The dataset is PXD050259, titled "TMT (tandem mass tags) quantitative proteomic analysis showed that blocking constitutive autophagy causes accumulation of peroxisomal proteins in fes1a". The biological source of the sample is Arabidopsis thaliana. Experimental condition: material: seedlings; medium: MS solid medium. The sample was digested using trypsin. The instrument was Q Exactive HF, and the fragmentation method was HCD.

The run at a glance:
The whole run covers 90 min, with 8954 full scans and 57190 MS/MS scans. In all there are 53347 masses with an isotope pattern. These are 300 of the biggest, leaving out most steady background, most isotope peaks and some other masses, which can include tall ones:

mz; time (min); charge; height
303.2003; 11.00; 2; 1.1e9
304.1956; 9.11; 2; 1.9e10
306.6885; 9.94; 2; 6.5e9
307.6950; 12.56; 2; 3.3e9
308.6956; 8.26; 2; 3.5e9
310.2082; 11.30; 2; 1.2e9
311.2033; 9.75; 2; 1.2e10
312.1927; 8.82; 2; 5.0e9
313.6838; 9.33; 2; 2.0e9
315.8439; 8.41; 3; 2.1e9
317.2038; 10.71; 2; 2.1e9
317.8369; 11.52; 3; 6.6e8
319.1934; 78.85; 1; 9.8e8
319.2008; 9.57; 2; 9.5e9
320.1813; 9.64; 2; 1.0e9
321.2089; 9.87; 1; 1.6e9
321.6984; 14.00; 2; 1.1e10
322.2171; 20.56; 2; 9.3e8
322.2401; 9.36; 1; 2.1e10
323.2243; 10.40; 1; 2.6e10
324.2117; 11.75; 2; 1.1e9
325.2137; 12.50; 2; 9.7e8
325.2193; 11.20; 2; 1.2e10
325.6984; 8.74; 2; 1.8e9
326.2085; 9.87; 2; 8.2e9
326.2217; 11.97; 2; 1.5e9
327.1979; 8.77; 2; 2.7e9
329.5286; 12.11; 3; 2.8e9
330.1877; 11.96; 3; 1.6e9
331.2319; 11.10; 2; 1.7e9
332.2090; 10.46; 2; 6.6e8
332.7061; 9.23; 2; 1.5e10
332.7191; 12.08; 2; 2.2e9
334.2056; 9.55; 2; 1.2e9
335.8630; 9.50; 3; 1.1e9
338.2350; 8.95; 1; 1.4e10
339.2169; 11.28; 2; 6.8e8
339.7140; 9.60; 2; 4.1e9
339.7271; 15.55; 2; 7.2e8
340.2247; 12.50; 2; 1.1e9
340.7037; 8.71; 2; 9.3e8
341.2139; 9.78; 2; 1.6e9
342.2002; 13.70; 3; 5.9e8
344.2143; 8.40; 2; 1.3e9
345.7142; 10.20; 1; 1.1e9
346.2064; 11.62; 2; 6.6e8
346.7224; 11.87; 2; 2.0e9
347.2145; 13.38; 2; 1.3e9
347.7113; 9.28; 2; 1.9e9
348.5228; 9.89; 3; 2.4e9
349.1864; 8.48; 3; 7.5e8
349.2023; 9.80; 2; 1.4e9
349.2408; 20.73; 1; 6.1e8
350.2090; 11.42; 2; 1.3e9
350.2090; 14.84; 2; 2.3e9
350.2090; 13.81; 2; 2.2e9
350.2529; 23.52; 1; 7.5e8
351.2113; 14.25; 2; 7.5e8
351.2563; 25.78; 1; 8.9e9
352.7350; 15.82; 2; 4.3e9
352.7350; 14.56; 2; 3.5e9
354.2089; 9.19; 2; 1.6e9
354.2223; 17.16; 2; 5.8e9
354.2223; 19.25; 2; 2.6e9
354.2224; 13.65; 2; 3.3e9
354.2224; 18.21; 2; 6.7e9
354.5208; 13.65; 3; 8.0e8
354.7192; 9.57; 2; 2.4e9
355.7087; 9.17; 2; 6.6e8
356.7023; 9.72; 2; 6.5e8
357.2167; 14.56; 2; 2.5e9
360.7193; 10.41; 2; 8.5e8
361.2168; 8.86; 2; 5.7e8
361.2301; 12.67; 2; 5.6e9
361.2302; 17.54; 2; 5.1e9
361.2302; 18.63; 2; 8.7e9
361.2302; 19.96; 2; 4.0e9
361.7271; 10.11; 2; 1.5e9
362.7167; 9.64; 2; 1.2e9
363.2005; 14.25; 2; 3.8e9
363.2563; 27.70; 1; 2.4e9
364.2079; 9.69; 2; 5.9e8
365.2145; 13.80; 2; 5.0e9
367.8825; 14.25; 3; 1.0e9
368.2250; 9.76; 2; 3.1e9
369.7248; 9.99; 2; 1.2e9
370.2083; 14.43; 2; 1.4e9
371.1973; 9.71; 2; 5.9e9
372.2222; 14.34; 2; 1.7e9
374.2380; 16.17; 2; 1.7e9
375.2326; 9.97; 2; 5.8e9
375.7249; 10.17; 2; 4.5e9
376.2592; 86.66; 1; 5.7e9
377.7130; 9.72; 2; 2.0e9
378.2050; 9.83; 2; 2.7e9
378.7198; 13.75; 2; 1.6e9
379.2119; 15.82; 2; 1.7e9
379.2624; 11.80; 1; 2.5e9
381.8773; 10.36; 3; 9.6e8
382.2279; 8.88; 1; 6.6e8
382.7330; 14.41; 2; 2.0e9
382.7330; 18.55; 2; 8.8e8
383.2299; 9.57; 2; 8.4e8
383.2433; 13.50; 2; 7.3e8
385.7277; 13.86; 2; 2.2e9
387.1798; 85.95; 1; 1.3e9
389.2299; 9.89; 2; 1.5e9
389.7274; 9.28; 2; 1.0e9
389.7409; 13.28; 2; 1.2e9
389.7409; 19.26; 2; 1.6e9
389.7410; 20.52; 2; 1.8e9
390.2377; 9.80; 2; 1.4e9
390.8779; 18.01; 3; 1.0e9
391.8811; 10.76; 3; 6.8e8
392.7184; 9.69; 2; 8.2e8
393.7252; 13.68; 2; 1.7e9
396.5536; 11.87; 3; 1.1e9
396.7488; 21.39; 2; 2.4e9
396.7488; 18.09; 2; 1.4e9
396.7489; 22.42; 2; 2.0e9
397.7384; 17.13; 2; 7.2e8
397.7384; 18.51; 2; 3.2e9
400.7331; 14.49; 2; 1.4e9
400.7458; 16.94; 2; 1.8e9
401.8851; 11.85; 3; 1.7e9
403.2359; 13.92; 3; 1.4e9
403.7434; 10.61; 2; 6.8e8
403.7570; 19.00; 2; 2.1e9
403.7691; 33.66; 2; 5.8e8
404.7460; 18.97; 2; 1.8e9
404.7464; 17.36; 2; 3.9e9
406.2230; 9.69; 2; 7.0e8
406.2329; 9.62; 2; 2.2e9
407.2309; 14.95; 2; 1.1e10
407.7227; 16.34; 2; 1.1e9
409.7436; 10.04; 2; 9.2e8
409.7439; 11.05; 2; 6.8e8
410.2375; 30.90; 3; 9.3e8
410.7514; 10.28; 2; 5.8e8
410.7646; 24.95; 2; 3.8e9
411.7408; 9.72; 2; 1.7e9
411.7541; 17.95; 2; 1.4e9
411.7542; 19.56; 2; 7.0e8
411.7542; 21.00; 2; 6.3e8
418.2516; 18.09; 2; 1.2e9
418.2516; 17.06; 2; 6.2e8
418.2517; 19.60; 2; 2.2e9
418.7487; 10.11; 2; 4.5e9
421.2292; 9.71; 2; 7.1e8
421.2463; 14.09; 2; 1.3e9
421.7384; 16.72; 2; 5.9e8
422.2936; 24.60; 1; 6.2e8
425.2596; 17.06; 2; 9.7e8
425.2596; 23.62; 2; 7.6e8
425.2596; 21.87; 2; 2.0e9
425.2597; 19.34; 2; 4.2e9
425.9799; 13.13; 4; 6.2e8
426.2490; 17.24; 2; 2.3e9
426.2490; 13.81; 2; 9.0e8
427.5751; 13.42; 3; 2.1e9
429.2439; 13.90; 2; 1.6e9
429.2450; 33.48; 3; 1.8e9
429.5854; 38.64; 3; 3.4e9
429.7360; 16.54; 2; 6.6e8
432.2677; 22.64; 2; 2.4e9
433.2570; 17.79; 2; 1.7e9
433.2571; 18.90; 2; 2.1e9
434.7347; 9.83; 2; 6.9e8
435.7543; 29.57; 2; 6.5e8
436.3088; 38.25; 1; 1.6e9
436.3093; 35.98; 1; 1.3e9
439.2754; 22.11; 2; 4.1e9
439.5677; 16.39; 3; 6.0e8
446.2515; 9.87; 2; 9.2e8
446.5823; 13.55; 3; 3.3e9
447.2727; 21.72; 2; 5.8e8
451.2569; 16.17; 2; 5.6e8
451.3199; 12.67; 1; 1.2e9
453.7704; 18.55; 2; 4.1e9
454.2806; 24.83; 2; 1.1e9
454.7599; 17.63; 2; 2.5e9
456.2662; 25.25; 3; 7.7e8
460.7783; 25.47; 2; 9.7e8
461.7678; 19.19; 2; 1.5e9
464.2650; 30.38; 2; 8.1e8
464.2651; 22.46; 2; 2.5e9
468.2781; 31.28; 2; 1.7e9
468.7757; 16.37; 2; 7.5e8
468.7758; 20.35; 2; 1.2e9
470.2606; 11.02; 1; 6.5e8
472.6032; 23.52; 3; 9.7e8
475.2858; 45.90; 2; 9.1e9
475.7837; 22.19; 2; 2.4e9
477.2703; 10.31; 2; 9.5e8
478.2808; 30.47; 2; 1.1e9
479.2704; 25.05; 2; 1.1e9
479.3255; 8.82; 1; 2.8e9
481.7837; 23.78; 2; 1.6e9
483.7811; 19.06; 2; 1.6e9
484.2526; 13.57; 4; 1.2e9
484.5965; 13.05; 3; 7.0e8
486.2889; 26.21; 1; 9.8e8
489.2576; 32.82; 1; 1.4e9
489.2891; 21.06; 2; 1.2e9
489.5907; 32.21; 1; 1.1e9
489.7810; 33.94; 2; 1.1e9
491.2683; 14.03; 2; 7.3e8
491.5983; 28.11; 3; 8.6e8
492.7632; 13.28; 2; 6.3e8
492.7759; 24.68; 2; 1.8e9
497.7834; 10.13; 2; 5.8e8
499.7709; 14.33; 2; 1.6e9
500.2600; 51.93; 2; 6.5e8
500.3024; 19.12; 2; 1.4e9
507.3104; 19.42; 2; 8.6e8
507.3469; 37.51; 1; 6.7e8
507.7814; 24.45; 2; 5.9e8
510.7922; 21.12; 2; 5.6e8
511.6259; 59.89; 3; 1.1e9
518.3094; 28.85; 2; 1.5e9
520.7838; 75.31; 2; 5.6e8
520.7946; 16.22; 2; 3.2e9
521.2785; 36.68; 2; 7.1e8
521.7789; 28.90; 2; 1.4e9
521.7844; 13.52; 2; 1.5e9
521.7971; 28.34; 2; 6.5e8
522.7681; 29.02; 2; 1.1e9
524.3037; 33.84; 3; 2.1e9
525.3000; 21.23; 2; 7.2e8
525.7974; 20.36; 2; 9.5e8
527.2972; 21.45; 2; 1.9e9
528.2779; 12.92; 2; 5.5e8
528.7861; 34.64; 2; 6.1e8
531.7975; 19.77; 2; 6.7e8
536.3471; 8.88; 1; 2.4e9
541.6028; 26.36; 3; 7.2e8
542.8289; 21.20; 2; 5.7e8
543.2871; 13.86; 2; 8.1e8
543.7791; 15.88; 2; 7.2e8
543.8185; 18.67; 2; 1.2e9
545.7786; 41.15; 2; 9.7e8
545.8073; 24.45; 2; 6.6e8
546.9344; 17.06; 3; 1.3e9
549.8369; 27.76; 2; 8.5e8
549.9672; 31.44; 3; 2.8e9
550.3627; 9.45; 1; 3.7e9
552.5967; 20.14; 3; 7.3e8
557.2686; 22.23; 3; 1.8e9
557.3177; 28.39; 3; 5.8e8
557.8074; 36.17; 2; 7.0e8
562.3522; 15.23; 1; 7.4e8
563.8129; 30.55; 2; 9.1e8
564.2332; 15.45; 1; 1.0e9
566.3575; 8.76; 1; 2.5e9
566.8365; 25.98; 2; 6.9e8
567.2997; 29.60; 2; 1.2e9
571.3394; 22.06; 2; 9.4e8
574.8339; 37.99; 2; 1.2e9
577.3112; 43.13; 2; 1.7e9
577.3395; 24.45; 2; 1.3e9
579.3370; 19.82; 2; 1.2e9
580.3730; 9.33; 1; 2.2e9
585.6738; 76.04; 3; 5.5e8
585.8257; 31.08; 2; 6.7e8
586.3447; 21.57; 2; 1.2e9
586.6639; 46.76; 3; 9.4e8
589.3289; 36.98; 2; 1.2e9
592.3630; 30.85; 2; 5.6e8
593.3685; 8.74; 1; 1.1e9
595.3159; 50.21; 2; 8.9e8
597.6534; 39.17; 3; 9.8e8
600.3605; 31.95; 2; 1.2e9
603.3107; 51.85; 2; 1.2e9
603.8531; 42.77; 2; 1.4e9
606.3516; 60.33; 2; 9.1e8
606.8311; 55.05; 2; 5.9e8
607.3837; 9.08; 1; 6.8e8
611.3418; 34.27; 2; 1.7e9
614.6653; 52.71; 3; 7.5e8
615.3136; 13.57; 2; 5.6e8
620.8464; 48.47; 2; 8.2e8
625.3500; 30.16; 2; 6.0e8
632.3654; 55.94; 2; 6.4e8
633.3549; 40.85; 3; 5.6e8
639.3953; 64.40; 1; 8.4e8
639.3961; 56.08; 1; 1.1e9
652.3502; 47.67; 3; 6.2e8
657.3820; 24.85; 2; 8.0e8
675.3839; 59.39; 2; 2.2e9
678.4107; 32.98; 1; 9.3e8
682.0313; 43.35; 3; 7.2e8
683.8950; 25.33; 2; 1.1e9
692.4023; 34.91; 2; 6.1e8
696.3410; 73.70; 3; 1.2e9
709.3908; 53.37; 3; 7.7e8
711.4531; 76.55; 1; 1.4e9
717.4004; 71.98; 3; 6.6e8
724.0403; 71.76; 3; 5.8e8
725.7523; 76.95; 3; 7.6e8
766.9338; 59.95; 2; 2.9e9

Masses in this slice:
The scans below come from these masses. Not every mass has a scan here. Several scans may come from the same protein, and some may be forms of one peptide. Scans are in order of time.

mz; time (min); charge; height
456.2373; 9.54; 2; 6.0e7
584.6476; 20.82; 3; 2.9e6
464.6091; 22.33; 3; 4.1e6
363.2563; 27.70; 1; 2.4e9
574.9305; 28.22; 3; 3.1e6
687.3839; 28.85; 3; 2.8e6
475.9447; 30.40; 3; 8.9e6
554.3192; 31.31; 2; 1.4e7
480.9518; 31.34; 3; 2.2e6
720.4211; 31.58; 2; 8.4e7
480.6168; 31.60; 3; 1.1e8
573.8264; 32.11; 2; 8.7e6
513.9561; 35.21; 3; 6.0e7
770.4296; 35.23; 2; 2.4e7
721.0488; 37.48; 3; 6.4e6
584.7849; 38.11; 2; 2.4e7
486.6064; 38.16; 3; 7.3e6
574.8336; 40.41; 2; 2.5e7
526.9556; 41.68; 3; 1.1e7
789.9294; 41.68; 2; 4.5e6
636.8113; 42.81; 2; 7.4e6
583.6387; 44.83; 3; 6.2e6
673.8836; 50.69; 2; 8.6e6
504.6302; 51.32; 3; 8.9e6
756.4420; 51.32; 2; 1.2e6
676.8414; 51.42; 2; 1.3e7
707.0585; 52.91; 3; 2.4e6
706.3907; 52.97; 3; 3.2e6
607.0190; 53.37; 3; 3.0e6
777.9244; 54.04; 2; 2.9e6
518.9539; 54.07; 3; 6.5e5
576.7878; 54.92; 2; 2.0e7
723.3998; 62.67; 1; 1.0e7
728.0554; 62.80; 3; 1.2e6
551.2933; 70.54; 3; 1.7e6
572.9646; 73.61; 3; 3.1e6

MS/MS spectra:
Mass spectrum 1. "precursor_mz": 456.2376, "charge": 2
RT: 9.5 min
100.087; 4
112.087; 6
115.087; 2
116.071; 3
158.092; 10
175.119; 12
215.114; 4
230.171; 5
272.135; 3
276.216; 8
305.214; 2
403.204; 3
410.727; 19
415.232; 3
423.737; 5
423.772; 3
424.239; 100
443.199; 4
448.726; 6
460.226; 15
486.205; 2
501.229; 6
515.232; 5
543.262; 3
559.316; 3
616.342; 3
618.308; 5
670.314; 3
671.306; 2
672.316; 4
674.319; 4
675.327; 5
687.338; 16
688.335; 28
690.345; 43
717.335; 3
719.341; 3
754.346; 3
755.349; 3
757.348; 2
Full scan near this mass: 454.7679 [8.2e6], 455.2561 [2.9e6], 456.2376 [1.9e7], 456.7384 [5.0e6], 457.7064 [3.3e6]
Leading candidate: [TMTpro]-M[Oxidation]GGGGGR 0.90
Peak labels: 424.239 is precursor-CH4SO++, 460.226 is y6+, 175.119 is y1+, 158.092 is y1-NH3+, 112.087 is imm R-NH3, 443.199 is y6-NH3+, 215.114 is y2-NH3+, 403.204 is y5+, 559.316 is b4-CH4SO+, 719.341 is b6-H2O+, 272.135 is y3-NH3+, 305.214 is cleaved tag

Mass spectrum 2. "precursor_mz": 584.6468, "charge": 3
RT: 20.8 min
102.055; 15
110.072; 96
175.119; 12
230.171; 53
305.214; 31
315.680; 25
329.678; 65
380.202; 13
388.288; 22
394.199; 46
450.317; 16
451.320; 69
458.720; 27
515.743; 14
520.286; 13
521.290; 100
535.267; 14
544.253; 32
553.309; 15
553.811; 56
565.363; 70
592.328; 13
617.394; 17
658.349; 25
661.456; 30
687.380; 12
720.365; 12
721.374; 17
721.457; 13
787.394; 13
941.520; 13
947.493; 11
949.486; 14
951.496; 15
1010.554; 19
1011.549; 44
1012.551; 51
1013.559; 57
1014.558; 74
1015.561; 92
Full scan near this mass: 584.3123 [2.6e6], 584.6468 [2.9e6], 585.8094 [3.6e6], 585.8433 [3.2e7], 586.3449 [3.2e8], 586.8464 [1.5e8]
Leading candidate: [TMTpro]-TDHEENGVNK[TMTpro] isolated at M+1 0.99
Peak labels: 521.290 is b2+, 110.072 is imm H, 565.363 is y2+, 451.320 is y1+, 329.678 is b3++, 394.199 is b4++, 544.253 is b7++, 305.214 is cleaved tag, 458.720 is b5++, 658.349 is b3+, 102.055 is imm E, 515.743 is b6++, 787.394 is b4+, 721.457 is y4+

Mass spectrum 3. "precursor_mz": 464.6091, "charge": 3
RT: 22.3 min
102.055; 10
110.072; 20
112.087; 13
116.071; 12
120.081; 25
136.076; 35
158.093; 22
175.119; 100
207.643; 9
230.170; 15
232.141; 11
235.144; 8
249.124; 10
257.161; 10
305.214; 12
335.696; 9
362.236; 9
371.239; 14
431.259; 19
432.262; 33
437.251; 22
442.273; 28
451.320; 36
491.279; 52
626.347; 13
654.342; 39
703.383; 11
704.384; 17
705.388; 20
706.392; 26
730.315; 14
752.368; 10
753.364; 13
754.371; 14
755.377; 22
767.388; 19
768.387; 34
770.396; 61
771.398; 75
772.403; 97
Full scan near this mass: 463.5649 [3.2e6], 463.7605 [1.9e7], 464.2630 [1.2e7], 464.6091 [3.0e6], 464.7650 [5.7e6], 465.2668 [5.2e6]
Leading candidate: [TMTpro]-HVEAAEK[TMTpro] 0.90
Peak labels: 451.320 is y1+, 442.273 is b1+, 110.072 is imm H, 305.214 is cleaved tag, 102.055 is imm E, 335.696 is b3++

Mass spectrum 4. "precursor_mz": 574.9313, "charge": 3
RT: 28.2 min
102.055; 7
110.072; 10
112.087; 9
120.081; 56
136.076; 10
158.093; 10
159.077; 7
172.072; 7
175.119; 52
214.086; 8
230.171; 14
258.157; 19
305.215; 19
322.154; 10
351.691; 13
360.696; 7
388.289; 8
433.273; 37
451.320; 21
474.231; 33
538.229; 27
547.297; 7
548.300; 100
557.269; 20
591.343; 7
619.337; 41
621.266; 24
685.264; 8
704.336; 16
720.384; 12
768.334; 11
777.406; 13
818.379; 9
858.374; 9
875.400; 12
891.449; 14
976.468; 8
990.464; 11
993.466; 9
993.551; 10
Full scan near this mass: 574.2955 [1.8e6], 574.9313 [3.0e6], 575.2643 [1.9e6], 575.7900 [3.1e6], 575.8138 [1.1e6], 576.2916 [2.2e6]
Leading candidate: [TMTpro]-QDATGNFM[Oxidation]SEM[Oxidation]R 0.99
Peak labels: 548.300 is b2+, 120.081 is imm F, 175.119 is y1+, 619.337 is b3+, 433.273 is b1+, 474.231 is y4-CH4SO+, 538.229 is y4+, 621.266 is y5-CH4SO+, 258.157 is y2-CH4SO+, 305.215 is cleaved tag, 891.449 is b6+, 777.406 is b5+, 720.384 is b4+, 768.334 is y6-CH4SO+, 158.093 is y1-NH3+, 322.154 is y2+, 112.087 is imm R-NH3, 685.264 is y5+, 159.077 is int. TG, 591.343 is a3+, 102.055 is imm E, 172.072 is int. GN

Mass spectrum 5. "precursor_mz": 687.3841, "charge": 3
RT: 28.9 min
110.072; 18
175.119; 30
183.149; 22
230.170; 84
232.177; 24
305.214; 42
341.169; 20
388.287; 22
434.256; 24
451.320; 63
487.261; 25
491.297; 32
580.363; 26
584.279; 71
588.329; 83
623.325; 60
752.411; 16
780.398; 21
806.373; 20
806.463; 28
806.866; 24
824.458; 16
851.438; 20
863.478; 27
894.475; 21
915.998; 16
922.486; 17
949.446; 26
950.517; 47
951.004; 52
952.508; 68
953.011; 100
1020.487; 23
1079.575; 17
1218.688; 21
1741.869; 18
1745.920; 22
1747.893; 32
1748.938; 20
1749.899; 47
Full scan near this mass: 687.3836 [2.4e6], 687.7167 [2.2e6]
Leading candidate: [TMTpro]-EK[TMTpro]DESGPEEK[TMTpro] 0.99
Peak labels: 451.320 is y1+, 950.517 is y6+, 305.214 is cleaved tag, 491.297 is b3++, 806.463 is y4+, 863.478 is y5+, 580.363 is y2+, 434.256 is b1+, 1079.575 is y7+

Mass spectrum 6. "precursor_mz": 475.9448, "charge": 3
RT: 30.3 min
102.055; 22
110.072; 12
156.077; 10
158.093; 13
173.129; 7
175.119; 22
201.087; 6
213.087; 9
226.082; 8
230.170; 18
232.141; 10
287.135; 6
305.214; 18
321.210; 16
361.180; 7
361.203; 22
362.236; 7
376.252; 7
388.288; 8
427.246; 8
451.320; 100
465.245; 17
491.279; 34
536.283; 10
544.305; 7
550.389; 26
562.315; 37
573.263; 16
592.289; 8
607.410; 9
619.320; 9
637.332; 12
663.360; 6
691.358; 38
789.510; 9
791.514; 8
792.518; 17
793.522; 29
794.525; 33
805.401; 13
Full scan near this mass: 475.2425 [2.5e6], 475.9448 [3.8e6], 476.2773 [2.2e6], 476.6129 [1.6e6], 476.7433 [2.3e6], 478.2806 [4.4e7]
Leading candidate: [TMTpro]-GEAENAVK[TMTpro] 0.99
Peak labels: 451.320 is y1+, 691.358 is b4+, 562.315 is b3+, 491.279 is b2+, 550.389 is y2+, 102.055 is imm E, 305.214 is cleaved tag, 805.401 is b5+, 544.305 is b3-H2O+, 362.236 is b1+, 663.360 is a4+

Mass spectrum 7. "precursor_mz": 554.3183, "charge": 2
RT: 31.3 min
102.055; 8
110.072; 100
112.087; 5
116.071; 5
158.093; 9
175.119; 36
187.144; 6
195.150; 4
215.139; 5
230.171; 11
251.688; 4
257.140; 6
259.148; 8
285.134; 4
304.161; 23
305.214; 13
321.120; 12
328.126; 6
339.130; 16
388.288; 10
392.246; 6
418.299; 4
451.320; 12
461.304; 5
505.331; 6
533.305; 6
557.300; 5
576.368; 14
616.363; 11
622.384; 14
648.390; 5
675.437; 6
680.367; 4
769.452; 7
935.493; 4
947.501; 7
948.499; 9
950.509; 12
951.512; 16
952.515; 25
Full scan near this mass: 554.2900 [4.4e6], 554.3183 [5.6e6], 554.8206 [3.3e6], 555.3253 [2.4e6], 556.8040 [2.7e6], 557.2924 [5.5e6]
Leading candidate: [TMTpro]-SIAVEER 0.90
Peak labels: 175.119 is y1+, 304.161 is y2+, 576.368 is b3+, 305.214 is cleaved tag, 158.093 is y1-NH3+, 102.055 is imm E, 675.437 is b4+, 505.331 is b2+, 392.246 is b1+, 112.087 is imm R-NH3

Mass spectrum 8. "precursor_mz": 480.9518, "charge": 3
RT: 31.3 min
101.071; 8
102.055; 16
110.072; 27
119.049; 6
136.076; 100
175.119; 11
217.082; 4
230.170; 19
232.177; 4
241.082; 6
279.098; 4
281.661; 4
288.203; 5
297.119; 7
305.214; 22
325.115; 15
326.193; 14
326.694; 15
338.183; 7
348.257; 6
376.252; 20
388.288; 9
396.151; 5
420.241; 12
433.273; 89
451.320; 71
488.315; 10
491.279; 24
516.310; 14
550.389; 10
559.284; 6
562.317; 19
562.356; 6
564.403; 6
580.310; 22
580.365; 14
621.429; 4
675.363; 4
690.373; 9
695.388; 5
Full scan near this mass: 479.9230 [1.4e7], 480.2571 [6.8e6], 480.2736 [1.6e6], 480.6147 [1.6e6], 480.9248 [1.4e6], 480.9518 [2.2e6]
Leading candidate: [TMTpro]-DAAQEAVK[TMTpro] isolated at M+1 0.99
Peak labels: 451.320 is y1+, 491.279 is b2+, 305.214 is cleaved tag, 562.317 is b3+, 102.055 is imm E, 420.241 is b1+, 550.389 is y2+, 690.373 is b4+, 101.071 is imm Q, 621.429 is y3+

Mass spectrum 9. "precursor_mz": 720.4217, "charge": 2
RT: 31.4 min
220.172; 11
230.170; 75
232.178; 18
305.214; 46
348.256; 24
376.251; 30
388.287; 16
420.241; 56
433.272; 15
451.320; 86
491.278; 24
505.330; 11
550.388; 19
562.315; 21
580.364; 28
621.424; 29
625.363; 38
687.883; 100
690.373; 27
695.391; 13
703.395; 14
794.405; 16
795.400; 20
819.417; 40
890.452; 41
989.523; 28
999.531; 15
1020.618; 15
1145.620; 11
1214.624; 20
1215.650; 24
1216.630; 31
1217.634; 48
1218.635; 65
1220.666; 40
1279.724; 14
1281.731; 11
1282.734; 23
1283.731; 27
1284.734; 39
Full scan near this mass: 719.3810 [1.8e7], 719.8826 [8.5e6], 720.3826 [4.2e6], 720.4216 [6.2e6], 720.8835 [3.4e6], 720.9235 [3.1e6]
Leading candidate: [TMTpro]-DAAQEAVK[TMTpro] 0.99
Peak labels: 451.320 is y1+, 420.241 is b1+, 305.214 is cleaved tag, 890.452 is b6+, 819.417 is b5+, 621.424 is y3+, 989.523 is b7+, 690.373 is b4+, 491.278 is b2+, 562.315 is b3+, 550.388 is y2+

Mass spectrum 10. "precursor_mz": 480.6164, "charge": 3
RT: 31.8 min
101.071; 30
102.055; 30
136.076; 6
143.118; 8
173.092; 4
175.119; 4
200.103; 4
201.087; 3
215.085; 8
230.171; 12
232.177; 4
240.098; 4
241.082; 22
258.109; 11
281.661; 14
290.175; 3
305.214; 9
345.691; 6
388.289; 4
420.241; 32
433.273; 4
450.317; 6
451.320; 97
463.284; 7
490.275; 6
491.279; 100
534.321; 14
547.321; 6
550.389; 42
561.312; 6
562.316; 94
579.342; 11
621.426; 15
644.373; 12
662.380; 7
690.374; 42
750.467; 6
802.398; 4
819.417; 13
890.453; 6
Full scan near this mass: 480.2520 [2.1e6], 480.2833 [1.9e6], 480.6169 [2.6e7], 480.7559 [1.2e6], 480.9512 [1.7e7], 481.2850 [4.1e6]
Same neutral mass as scan 9, at another charge and at about the same time. Shared peaks include that scan's b2+, b3+, b4+, b5+, b6+, y1+, y2+ and y3+.
Leading candidate: [TMTpro]-DAAQEAVK[TMTpro] 0.99
Peak labels: 491.279 is b2+, 451.320 is y1+, 562.316 is b3+, 550.389 is y2+, 690.374 is b4+, 420.241 is b1+, 102.055 is imm E, 101.071 is imm Q, 621.426 is y3+, 534.321 is a3+, 819.417 is b5+, 258.109 is int. QE, 305.214 is cleaved tag, 662.380 is a4+, 463.284 is a2+, 890.453 is b6+, 750.467 is y4+, 802.398 is b5-NH3+, 200.103 is int. AQ, 240.098 is int. QE-H2O, 173.092 is int. EA-CO, 201.087 is int. EA

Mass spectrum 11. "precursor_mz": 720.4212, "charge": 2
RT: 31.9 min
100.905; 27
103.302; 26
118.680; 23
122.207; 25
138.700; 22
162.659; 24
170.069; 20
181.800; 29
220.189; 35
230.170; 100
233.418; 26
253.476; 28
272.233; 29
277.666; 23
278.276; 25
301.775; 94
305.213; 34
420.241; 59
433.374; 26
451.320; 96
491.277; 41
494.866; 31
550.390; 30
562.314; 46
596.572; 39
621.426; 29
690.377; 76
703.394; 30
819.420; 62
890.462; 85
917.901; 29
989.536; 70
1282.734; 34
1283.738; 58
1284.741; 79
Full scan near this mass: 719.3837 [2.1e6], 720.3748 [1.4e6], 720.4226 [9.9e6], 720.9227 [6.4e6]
Same neutral mass as scan 10, at another charge and at about the same time. Shared peaks include scan 10's b2+, b3+, b4+, b5+, b6+, y1+, y2+ and y3+.
Leading candidate: [TMTpro]-DAAQEAVK[TMTpro] 0.99
Peak labels: 451.320 is y1+, 890.462 is b6+, 690.377 is b4+, 989.536 is b7+, 819.420 is b5+, 420.241 is b1+, 562.314 is b3+, 491.277 is b2+, 305.213 is cleaved tag, 550.390 is y2+, 621.426 is y3+

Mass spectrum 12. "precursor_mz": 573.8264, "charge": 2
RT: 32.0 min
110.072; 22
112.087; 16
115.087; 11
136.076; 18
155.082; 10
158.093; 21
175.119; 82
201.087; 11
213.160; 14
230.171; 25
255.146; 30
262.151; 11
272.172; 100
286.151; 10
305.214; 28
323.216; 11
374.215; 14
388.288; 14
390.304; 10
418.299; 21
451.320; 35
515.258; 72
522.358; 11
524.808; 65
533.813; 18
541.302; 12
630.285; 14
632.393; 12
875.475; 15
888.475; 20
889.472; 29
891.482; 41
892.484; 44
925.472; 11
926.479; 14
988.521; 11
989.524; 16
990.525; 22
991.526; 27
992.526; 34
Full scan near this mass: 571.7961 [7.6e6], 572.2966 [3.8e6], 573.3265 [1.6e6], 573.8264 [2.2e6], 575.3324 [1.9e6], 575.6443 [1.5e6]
Leading candidate: [TMTpro]-IVN[Deamidated]GGEPR 0.99
Peak labels: 272.172 is y2+, 175.119 is y1+, 515.258 is y5+, 255.146 is y2-NH3+, 305.214 is cleaved tag, 418.299 is b1+, 158.093 is y1-NH3+, 112.087 is imm R-NH3, 875.475 is b6+, 630.285 is y6+, 632.393 is b3+, 390.304 is a1+

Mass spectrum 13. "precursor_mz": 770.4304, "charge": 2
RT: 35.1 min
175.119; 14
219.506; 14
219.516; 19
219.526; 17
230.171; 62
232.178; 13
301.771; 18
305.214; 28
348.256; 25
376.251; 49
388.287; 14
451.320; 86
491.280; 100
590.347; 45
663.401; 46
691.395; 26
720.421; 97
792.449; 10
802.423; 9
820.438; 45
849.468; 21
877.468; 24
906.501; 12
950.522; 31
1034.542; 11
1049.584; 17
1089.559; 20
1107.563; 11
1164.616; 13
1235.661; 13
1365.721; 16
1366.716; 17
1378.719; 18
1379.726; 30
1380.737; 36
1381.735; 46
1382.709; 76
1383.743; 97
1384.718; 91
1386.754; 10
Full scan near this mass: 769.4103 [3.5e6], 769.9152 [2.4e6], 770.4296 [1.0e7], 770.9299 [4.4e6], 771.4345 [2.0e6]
Leading candidate: [TMTpro]-ADVTEGPDK[TMTpro] 0.99
Peak labels: 491.280 is b2+, 720.421 is y4+, 451.320 is y1+, 376.251 is b1+, 663.401 is y3+, 590.347 is b3+, 820.438 is b5+, 950.522 is y6+, 305.214 is cleaved tag, 691.395 is b4+, 348.256 is a1+, 877.468 is b6+, 849.468 is y5+, 1049.584 is y7+, 1164.616 is y8+, 802.423 is b5-H2O+

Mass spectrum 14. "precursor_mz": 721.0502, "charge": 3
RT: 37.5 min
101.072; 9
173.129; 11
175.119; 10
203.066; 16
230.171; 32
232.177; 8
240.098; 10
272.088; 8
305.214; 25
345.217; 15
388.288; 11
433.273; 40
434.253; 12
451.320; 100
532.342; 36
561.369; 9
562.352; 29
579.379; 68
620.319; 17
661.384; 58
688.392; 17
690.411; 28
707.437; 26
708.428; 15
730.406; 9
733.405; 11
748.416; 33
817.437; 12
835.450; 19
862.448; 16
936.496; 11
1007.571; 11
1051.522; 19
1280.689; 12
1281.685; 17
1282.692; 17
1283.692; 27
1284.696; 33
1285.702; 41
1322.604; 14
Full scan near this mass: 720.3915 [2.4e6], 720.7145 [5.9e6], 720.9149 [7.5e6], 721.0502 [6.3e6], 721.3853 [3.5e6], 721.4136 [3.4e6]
Leading candidate: [TMTpro]-QVESSTDSDSLQQK[TMTpro] isolated at M+1 0.99
Peak labels: 451.320 is y1+, 579.379 is y2+, 661.384 is b3+, 433.273 is b1+, 532.342 is b2+, 748.416 is b4+, 562.352 is y2-NH3+, 690.411 is y3-NH3+, 707.437 is y3+, 305.214 is cleaved tag, 1051.522 is b7+, 835.450 is b5+, 203.066 is int. DS, 1322.604 is b10-H2O+, 817.437 is b5-H2O+, 936.496 is b6+, 101.072 is imm Q, 561.369 is y2-H2O+, 730.406 is b4-H2O+

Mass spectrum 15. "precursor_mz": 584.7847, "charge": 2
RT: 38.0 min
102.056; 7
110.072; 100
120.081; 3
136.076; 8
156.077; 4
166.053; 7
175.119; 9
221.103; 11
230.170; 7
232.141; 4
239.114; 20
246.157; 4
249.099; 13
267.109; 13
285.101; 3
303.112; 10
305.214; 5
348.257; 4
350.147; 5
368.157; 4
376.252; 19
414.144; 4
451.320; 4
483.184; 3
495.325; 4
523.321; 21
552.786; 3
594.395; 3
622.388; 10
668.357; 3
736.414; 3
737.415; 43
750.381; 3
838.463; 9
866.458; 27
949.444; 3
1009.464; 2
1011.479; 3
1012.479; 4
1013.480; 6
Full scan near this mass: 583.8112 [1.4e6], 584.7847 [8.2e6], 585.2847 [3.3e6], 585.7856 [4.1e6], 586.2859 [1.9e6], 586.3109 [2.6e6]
Leading candidate: [TMTpro]-AFVDEHM[Oxidation] 0.99
Peak labels: 110.072 is imm H, 737.415 is b4+, 866.458 is b5+, 523.321 is b2+, 239.114 is y2-CH4SO+, 376.252 is b1+, 249.099 is int. EH-H2O, 267.109 is int. EH, 622.388 is b3+, 303.112 is y2+, 838.463 is a5+, 102.056 is imm E, 166.053 is y1+, 305.214 is cleaved tag, 348.257 is a1+, 495.325 is a2+, 414.144 is y3-H2O+, 368.157 is y3-CH4SO+, 594.395 is a3+, 552.786 is precursor-CH4SO++, 120.081 is imm F, 285.101 is y2-H2O+, 483.184 is y4-CH4SO+

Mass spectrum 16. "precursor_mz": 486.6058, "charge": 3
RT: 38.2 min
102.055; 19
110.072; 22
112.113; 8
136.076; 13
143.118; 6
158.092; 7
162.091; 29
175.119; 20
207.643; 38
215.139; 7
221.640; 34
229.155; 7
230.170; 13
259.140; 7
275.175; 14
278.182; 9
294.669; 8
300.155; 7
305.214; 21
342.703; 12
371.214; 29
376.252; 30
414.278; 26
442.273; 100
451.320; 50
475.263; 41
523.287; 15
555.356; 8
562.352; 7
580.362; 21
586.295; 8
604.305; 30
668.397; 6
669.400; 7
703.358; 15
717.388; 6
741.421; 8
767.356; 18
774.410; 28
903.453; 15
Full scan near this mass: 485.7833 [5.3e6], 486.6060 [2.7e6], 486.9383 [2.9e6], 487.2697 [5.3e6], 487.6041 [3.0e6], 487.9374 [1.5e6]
Leading candidate: [TMTpro]-HLEGLEGAATR 0.99
Peak labels: 442.273 is b1+, 475.263 is y5+, 221.640 is b1++, 604.305 is y6+, 371.214 is b4++, 774.410 is y8+, 414.278 is a1+, 110.072 is imm H, 305.214 is cleaved tag, 175.119 is y1+, 102.055 is imm E, 903.453 is y9+, 342.703 is b3++, 278.182 is b2++, 555.356 is b2+, 741.421 is b4+, 586.295 is y6-H2O+, 259.140 is y2-NH3+, 300.155 is int. LEG, 158.092 is y1-NH3+, 717.388 is y7+

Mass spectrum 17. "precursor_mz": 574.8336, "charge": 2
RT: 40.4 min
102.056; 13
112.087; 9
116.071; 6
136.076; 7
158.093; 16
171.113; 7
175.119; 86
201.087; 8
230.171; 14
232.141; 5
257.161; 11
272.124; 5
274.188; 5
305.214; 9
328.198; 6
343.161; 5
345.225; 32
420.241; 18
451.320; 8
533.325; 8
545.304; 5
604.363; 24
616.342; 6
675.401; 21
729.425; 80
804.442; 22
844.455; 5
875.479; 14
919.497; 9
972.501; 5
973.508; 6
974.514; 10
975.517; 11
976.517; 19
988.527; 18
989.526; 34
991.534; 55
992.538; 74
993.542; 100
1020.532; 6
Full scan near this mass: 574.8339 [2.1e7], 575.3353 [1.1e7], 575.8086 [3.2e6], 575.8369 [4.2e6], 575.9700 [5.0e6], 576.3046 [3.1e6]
Leading candidate: [TMTpro]-DLAAEAVR 0.99
Peak labels: 175.119 is y1+, 729.425 is y7+, 345.225 is y3+, 604.363 is b3+, 804.442 is b5+, 675.401 is b4+, 420.241 is b1+, 158.093 is y1-NH3+, 875.479 is b6+, 102.056 is imm E, 257.161 is y2-NH3+, 112.087 is imm R-NH3, 305.214 is cleaved tag, 533.325 is b2+, 201.087 is int. AE, 171.113 is int. AV, 328.198 is y3-NH3+, 616.342 is y6+, 274.188 is y2+, 545.304 is y5+, 343.161 is int. AAEA, 272.124 is int. AAE

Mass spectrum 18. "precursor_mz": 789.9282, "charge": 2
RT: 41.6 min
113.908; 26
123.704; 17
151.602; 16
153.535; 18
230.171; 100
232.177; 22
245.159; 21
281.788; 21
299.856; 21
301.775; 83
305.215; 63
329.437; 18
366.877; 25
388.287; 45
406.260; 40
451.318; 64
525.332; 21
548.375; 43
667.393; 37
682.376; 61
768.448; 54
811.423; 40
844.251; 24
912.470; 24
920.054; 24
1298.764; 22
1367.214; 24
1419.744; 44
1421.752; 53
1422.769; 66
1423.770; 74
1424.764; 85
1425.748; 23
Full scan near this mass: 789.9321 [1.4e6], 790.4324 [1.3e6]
Leading candidate: [TMTpro]-TFEETSEK[TMTpro] 0.98
Peak labels: 451.318 is y1+, 305.215 is cleaved tag, 682.376 is b3+, 768.448 is y4+, 406.260 is b1+, 811.423 is b4+, 667.393 is y3+, 912.470 is b5+, 525.332 is a2+

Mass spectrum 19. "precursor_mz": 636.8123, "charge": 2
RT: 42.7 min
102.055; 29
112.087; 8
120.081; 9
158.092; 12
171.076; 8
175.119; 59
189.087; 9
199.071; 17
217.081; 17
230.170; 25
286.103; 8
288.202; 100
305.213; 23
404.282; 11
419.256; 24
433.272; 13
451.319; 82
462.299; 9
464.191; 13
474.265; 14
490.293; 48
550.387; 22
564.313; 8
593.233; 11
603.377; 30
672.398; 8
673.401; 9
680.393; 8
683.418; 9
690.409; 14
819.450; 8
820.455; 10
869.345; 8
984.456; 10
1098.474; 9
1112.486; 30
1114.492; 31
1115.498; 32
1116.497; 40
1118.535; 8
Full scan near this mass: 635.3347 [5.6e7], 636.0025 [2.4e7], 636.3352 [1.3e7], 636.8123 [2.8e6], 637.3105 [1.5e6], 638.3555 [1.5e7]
Leading candidate: [TMTpro]-VFEEC[Carbamidomethyl]ER 0.98
Peak labels: 175.119 is y1+, 102.055 is imm E, 305.213 is cleaved tag, 464.191 is y3+, 158.092 is y1-NH3+, 593.233 is y4+, 404.282 is b1+, 120.081 is imm F, 112.087 is imm R-NH3, 680.393 is b3+, 869.345 is y6+

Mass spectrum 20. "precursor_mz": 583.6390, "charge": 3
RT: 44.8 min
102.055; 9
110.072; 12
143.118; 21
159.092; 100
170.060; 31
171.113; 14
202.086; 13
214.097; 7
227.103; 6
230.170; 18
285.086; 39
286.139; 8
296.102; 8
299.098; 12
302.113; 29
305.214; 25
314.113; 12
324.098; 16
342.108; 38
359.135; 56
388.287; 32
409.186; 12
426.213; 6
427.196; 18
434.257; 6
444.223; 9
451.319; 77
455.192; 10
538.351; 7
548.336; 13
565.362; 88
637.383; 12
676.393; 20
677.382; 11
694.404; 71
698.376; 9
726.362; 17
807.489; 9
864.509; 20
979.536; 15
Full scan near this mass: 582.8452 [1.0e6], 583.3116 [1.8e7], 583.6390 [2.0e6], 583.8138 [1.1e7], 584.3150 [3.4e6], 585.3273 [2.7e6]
Leading candidate: [TMTpro]-EYEVPEC[Carbamidomethyl]SK[TMTpro] 0.90
Peak labels: 451.319 is y1+, 305.214 is cleaved tag, 726.362 is b3+, 102.055 is imm E, 698.376 is y3+, 538.351 is y2+, 434.257 is b1+

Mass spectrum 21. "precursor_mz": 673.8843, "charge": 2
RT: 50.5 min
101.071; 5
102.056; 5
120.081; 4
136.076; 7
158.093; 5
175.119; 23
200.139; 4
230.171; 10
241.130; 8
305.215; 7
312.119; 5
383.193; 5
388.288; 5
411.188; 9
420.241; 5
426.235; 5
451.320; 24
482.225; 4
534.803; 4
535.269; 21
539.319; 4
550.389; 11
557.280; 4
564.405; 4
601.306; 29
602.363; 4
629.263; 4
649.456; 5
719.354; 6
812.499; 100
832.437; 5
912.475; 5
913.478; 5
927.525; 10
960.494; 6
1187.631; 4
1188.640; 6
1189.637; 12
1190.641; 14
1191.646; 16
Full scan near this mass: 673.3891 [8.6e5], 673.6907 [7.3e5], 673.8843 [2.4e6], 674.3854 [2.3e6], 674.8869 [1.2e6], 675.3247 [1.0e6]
Leading candidate: [TMTpro]-DDPSLQIVR 0.99
Peak labels: 812.499 is y7+, 175.119 is y1+, 535.269 is b2+, 927.525 is y8+, 305.215 is cleaved tag, 960.494 is b6+, 719.354 is b4+, 101.071 is imm Q, 420.241 is b1+, 426.235 is int. PSLQ, 158.093 is y1-NH3+, 832.437 is b5+, 539.319 is int. PSLQI

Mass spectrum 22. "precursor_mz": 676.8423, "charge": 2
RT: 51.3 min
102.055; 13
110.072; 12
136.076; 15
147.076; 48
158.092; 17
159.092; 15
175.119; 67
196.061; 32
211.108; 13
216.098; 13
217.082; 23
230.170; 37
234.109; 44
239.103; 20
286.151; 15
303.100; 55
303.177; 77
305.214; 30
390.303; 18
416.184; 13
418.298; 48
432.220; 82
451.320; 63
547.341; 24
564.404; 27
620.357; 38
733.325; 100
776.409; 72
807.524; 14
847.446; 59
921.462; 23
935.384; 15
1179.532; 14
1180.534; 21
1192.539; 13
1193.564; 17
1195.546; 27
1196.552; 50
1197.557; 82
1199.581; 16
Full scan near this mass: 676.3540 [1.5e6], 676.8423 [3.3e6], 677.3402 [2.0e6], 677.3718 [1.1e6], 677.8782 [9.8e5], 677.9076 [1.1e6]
Leading candidate: [TMTpro]-ISDWDEQR 0.99
Peak labels: 733.325 is y5+, 432.220 is y3+, 303.177 is y2+, 175.119 is y1+, 418.298 is b1+, 620.357 is b3+, 305.214 is cleaved tag, 921.462 is b5+, 390.303 is a1+, 158.092 is y1-NH3+, 286.151 is y2-NH3+, 935.384 is y7+, 159.092 is imm W, 102.055 is imm E

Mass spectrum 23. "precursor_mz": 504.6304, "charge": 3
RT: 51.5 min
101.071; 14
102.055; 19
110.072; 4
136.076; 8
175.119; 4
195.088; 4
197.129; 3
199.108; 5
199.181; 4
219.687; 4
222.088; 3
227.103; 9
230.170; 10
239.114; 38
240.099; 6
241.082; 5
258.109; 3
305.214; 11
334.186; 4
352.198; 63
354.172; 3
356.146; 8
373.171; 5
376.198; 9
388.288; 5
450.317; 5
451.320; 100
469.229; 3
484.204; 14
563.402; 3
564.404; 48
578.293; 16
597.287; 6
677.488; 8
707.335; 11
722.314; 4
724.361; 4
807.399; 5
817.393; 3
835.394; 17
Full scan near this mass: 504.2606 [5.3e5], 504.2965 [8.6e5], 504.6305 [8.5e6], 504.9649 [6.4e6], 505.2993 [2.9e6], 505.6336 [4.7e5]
Leading candidate: THLPEEQLLK[TMTpro] 0.99
Peak labels: 451.320 is y1+, 352.198 is b3+, 564.404 is y2+, 239.114 is b2+, 102.055 is imm E, 835.394 is b7+, 578.293 is b5+, 101.071 is imm Q, 484.204 is int. PEEQ, 707.335 is b6+, 305.214 is cleaved tag, 227.103 is int. PE, 356.146 is int. PEE, 677.488 is y3+, 597.287 is int. PEEQL, 240.099 is int. EQ-H2O, 807.399 is a7+, 199.108 is int. PE-CO, 110.072 is imm H, 334.186 is b3-H2O+, 469.229 is int. LPEE, 258.109 is int. EQ, 354.172 is b6++

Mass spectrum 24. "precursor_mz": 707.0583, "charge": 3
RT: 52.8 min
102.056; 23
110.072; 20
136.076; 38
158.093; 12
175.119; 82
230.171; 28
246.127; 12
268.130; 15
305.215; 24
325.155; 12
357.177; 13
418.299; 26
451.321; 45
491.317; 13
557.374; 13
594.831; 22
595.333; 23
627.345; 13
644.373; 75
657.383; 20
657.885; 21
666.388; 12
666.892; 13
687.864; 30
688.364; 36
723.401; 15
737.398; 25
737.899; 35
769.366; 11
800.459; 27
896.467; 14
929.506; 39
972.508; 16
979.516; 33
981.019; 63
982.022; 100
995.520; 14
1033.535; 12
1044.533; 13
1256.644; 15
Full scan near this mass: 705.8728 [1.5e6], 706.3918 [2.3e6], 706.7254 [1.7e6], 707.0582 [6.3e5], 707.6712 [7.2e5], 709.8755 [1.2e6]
Leading candidate: [TMTpro]-IRLEQEDEGVPSTAIR isolated at M+2 0.90
Peak labels: 175.119 is y1+, 644.373 is y6+, 929.506 is y9+, 688.364 is b9++ isotope, 737.899 is b10++ isotope, 687.864 is b9++, 800.459 is y8+, 418.299 is b1+, 737.398 is b10++, 305.215 is cleaved tag, 102.056 is imm E, 595.333 is b7++ isotope, 594.831 is b7++, 1044.533 is y10+, 557.374 is b2-NH3+, 357.177 is int. PSTA, 627.345 is y6-NH3+, 158.093 is y1-NH3+

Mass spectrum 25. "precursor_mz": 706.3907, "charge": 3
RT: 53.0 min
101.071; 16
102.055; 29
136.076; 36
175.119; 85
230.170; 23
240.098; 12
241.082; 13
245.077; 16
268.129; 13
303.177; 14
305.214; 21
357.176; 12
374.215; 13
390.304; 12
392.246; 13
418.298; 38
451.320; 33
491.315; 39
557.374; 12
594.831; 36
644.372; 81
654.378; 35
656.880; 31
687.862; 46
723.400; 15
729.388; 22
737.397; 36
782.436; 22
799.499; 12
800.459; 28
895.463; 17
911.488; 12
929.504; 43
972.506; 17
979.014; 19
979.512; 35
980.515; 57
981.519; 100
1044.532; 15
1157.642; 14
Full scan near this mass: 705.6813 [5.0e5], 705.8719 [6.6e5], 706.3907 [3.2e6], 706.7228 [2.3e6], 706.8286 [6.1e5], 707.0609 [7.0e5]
Leading candidate: [TMTpro]-IRLEQEDEGVPSTAIR 0.90
Peak labels: 175.119 is y1+, 644.372 is y6+, 687.862 is b9++, 929.504 is y9+, 418.298 is b1+, 737.397 is b10++, 594.831 is b7++, 102.055 is imm E, 800.459 is y8+, 305.214 is cleaved tag, 101.071 is imm Q, 1044.532 is y10+, 357.176 is int. PSTA, 911.488 is y9-H2O+, 799.499 is b4-NH3+, 557.374 is b2-NH3+, 390.304 is a1+

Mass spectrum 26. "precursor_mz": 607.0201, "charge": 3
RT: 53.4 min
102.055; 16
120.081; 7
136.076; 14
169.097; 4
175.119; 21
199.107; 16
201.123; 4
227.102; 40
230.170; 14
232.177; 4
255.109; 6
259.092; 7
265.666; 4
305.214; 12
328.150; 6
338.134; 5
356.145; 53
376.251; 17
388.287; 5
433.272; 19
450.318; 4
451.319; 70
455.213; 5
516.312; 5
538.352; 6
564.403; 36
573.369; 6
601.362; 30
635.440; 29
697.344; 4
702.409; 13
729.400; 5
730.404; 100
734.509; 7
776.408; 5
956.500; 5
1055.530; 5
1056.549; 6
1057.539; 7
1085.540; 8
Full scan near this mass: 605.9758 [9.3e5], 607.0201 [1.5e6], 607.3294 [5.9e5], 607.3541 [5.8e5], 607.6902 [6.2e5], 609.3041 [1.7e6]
Leading candidate: [TMTpro]-AGPAEPEEVAIK[TMTpro] 0.99
Peak labels: 730.404 is b5+, 451.319 is y1+, 356.145 is int. EPE, 227.102 is int. EP, 564.403 is y2+, 601.362 is b4+, 635.440 is y3+, 433.272 is b2+, 376.251 is b1+, 102.055 is imm E, 199.107 is int. EP-CO, 702.409 is a5+, 305.214 is cleaved tag, 1085.540 is b8+, 259.092 is int. EE, 734.509 is y4+, 573.369 is a4+, 956.500 is b7+, 338.134 is int. EPE-H2O, 455.213 is int. PEEV, 169.097 is int. PA

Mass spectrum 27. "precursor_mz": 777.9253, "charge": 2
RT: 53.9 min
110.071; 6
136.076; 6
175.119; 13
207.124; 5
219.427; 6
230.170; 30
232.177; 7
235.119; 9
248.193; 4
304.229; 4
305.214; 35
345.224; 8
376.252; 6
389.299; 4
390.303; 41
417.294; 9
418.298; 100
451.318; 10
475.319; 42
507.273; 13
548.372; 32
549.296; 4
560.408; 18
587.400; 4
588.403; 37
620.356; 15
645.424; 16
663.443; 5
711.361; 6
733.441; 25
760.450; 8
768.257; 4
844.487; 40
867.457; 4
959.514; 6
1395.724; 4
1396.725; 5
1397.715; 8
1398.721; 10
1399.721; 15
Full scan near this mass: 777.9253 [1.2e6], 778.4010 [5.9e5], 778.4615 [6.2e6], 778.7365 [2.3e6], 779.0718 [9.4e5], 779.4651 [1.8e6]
Leading candidate: [TMTpro]-AGYN[Deamidated]GVITEAVR 0.85
Peak labels: 844.487 is y8+, 305.214 is cleaved tag, 175.119 is y1+, 345.224 is y3+, 711.361 is b4+, 959.514 is y9+, 376.252 is b1+, 136.076 is imm Y, 867.457 is b6+

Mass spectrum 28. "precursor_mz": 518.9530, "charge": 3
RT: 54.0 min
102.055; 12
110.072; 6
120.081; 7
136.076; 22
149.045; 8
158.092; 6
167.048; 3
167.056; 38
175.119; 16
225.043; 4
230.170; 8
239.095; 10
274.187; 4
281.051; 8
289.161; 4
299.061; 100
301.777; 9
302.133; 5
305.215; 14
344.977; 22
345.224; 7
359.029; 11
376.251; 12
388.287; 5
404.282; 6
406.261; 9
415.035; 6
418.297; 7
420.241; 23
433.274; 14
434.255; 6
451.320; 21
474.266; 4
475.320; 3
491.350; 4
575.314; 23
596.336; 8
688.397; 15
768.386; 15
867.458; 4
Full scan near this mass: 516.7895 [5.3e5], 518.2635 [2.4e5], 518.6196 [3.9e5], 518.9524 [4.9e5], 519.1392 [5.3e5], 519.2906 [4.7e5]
Same neutral mass as scan 27, at another charge and at about the same time. Recurring here: scan 27's b1+, b6+, y1+ and y3+.
Leading candidate: [TMTpro]-AGYN[Deamidated]GVITEAVR 0.95
Peak labels: 575.314 is y5+, 136.076 is imm Y, 175.119 is y1+, 688.397 is y6+, 768.386 is b5+, 305.215 is cleaved tag, 433.274 is b2+, 102.055 is imm E, 376.251 is b1+, 596.336 is b3+, 345.224 is y3+, 158.092 is y1-NH3+, 302.133 is int. TEA, 474.266 is y4+, 867.458 is b6+, 274.187 is y2+

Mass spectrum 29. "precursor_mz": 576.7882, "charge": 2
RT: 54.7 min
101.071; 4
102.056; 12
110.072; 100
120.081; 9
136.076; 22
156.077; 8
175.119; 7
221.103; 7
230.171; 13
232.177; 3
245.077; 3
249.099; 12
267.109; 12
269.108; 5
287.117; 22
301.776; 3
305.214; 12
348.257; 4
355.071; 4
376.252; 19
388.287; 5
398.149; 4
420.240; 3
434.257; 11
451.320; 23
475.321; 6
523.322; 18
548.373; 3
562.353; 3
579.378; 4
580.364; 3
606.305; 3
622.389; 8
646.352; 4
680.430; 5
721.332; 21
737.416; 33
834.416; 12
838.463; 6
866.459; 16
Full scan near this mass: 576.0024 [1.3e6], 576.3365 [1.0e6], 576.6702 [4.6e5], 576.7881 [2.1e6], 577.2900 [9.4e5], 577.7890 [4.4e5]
Relative to scan 15, this peptide measures about 15.99 Da lighter. Shared peaks include scan 15's b1+, b2+, b3+, b4+ and b5+. Moved by the same mass: scan 15's y2+ to 287.117.
Leading candidate: [TMTpro]-AFVDEHM 0.95
Peak labels: 110.072 is imm H, 737.416 is b4+, 287.117 is y2+, 376.252 is b1+, 523.322 is b2+, 866.459 is b5+, 305.214 is cleaved tag, 267.109 is int. EH, 102.056 is imm E, 249.099 is int. EH-H2O, 120.081 is imm F, 622.389 is b3+, 838.463 is a5+, 269.108 is y2-H2O+, 398.149 is y3-H2O+, 348.257 is a1+, 245.077 is int. DE

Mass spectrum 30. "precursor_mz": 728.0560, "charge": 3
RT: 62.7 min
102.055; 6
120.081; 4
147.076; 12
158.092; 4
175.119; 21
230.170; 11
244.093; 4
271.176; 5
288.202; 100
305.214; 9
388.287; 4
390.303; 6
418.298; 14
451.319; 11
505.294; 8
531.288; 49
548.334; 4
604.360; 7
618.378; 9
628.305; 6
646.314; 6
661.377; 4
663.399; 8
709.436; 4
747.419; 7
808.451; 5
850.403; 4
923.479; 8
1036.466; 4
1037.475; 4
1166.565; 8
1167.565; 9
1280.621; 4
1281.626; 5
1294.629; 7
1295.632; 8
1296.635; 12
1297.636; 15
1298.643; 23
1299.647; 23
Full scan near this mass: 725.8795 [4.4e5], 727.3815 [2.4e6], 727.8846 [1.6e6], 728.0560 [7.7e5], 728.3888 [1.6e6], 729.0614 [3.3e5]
Leading candidate: [TMTpro]-AEIENQIK[TMTpro]DAEGEQ 0.90
Peak labels: 147.076 is y1+, 305.214 is cleaved tag, 618.378 is b3+, 505.294 is b2+, 747.419 is b4+, 102.055 is imm E

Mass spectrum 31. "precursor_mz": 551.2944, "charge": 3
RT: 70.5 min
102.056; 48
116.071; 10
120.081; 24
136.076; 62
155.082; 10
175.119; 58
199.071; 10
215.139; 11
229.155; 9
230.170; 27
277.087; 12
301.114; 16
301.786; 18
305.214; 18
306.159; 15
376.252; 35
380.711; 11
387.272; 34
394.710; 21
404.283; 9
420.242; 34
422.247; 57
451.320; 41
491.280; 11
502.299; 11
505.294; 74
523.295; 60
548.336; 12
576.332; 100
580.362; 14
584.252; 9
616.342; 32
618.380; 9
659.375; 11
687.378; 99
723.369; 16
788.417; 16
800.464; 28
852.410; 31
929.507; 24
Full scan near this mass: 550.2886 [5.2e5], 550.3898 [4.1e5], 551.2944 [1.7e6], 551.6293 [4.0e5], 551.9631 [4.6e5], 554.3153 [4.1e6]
Leading candidate: [TMTpro]-AEAM[Oxidation]ELANDLVR 0.99
Peak labels: 576.332 is b3+, 687.378 is y6+, 505.294 is b2+, 175.119 is y1+, 102.056 is imm E, 376.252 is b1+, 387.272 is y3+, 616.342 is y5+, 852.410 is b5+, 800.464 is y7+, 929.507 is y8+, 305.214 is cleaved tag, 723.369 is b4+, 301.114 is int. AND, 788.417 is b5-CH4SO+, 548.336 is a3+, 277.087 is int. M[Oxidation]E, 502.299 is y4+

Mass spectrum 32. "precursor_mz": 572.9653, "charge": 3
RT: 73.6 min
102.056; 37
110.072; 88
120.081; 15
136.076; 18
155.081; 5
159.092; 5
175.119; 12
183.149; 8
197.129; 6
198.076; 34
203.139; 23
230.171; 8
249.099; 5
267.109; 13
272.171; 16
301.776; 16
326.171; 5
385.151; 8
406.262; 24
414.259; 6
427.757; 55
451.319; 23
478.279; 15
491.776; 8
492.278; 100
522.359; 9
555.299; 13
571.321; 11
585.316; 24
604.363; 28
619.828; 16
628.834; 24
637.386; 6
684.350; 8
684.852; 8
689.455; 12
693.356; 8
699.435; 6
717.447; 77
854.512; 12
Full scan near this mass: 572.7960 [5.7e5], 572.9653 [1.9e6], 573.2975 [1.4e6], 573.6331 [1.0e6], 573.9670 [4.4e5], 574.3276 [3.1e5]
Leading candidate: [TMTpro]-TPTLHEWSEELA 0.99
Peak labels: 492.278 is b6++, 110.072 is imm H, 717.447 is b4+, 427.757 is b5++, 102.056 is imm E, 604.363 is b3+, 585.316 is b7++, 406.262 is b1+, 628.834 is b8++, 203.139 is y2+, 619.828 is b8-H2O++, 267.109 is int. HE, 854.512 is b5+, 689.455 is a4+, 684.852 is b9-H2O++ isotope, 684.350 is b9-H2O++, 693.356 is b9++, 699.435 is b4-H2O+, 159.092 is imm W, 249.099 is int. HE-H2O

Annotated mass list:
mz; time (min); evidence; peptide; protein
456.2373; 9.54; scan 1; [TMTpro]-M[Oxidation]GGGGGR; RPL24A
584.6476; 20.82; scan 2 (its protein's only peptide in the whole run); [TMTpro]-TDHEENGVNK[TMTpro] isolated at M+1; hypothetical protein (A0A7G2EEB1) (rests on one peptide)
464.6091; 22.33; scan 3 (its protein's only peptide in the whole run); [TMTpro]-HVEAAEK[TMTpro]; SKP1B (rests on one peptide)
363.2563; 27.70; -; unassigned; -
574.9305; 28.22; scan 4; [TMTpro]-QDATGNFM[Oxidation]SEM[Oxidation]R; UGT75D1
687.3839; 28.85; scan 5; [TMTpro]-EK[TMTpro]DESGPEEK[TMTpro]; Uncharacterized protein (A0A384KN78)
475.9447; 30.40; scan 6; [TMTpro]-GEAENAVK[TMTpro]; At2g34460
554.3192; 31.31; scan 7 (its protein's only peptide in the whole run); [TMTpro]-SIAVEER; FAD/NAD(P)-binding oxidoreductase family protein (A0A5S9WQ23) (rests on one peptide)
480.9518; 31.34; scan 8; [TMTpro]-DAAQEAVK[TMTpro] isolated at M+1; RPL24A (or a close relative)
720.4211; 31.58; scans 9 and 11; [TMTpro]-DAAQEAVK[TMTpro]; RPL24A (or a close relative)
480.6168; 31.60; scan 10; [TMTpro]-DAAQEAVK[TMTpro]; RPL24A (or a close relative)
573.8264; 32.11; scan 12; [TMTpro]-IVN[Deamidated]GGEPR; At2g38710
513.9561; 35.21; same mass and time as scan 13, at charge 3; [TMTpro]-ADVTEGPDK[TMTpro]; At2g34460
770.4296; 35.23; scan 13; [TMTpro]-ADVTEGPDK[TMTpro]; At2g34460
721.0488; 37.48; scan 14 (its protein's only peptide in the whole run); [TMTpro]-QVESSTDSDSLQQK[TMTpro] isolated at M+1; hypothetical protein (A0A7G2EEB1) (rests on one peptide)
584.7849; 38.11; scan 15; [TMTpro]-AFVDEHM[Oxidation]; UGT75D1
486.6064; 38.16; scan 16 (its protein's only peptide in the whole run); [TMTpro]-HLEGLEGAATR; NAD-dependent epimerase/dehydratase domain-containing protein (A0A178UP34) (rests on one peptide)
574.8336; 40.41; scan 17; [TMTpro]-DLAAEAVR; UGT75D1
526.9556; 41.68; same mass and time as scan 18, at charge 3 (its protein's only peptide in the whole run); [TMTpro]-TFEETSEK[TMTpro]; PVA13 (rests on one peptide)
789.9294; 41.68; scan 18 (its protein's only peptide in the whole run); [TMTpro]-TFEETSEK[TMTpro]; PVA13 (rests on one peptide)
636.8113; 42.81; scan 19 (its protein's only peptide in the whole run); [TMTpro]-VFEEC[Carbamidomethyl]ER; HSP70-8 (rests on one peptide)
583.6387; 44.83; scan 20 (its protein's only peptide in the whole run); [TMTpro]-EYEVPEC[Carbamidomethyl]SK[TMTpro]; hypothetical protein (A0A7G2EEB1) (rests on one peptide)
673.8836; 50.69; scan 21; [TMTpro]-DDPSLQIVR; At2g34460
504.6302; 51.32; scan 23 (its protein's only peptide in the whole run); THLPEEQLLK[TMTpro]; At1g75280 (rests on one peptide)
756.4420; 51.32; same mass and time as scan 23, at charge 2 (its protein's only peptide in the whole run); THLPEEQLLK[TMTpro]; At1g75280 (rests on one peptide)
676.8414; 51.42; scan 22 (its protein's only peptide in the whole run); [TMTpro]-ISDWDEQR; XXT1 (or a close relative) (rests on one peptide)
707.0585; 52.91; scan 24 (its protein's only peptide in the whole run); [TMTpro]-IRLEQEDEGVPSTAIR isolated at M+2; CDKA-1 (rests on one peptide)
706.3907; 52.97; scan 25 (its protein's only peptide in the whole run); [TMTpro]-IRLEQEDEGVPSTAIR; CDKA-1 (rests on one peptide)
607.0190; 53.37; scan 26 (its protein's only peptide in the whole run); [TMTpro]-AGPAEPEEVAIK[TMTpro]; Serine/threonine-protein kinase PRP4 homolog (A0A5S9XH86) (rests on one peptide)
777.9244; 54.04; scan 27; [TMTpro]-AGYN[Deamidated]GVITEAVR; At2g38710
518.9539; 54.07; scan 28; [TMTpro]-AGYN[Deamidated]GVITEAVR; At2g38710
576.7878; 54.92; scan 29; [TMTpro]-AFVDEHM; UGT75D1
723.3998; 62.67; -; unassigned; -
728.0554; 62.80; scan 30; [TMTpro]-AEIENQIK[TMTpro]DAEGEQ; Uncharacterized protein (A0A384KN78)
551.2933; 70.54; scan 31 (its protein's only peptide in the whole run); [TMTpro]-AEAM[Oxidation]ELANDLVR; At3g04760 (rests on one peptide)
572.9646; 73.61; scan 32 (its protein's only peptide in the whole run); [TMTpro]-TPTLHEWSEELA; At3g16190 (rests on one peptide)

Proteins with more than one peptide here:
- Scans 1, 8, 9, 10 and 11: 2 peptides of Large ribosomal subunit protein eL24z (RPL24A, Q42347). These scans cover residues 64-71 and 157-163 of its 164 residues. 1 of the peptides could also come from a close relative.
- Scans 2, 14 and 20: 3 peptides of hypothetical protein (AT9943_LOCUS8460, A0A7G2EEB1). These scans cover residues 375-384, 433-446 and 471-479 of its 510 residues.
- Scans 4, 15, 17 and 29: 3 peptides of UDP-glycosyltransferase 75D1 (UGT75D1, O23406). These scans cover residues 91-102, 450-457 and 468-474 of its 474 residues.
- Scans 5 and 30: 2 peptides of Uncharacterized protein (At1g56660, A0A384KN78). These scans cover residues 140-149 and 509-522 of its 522 residues.
- Scans 6, 13 and 21: 3 peptides of Uncharacterized protein At2g34460, chloroplastic (At2g34460, Q8H124). These scans cover residues 38-45 and 89-106 of its 280 residues.
- Scans 12, 27 and 28: 2 peptides of Uncharacterized protein At2g38710 (At2g38710, Q9ZVJ2). These scans cover residues 44-51 and 159-170 of its 214 residues.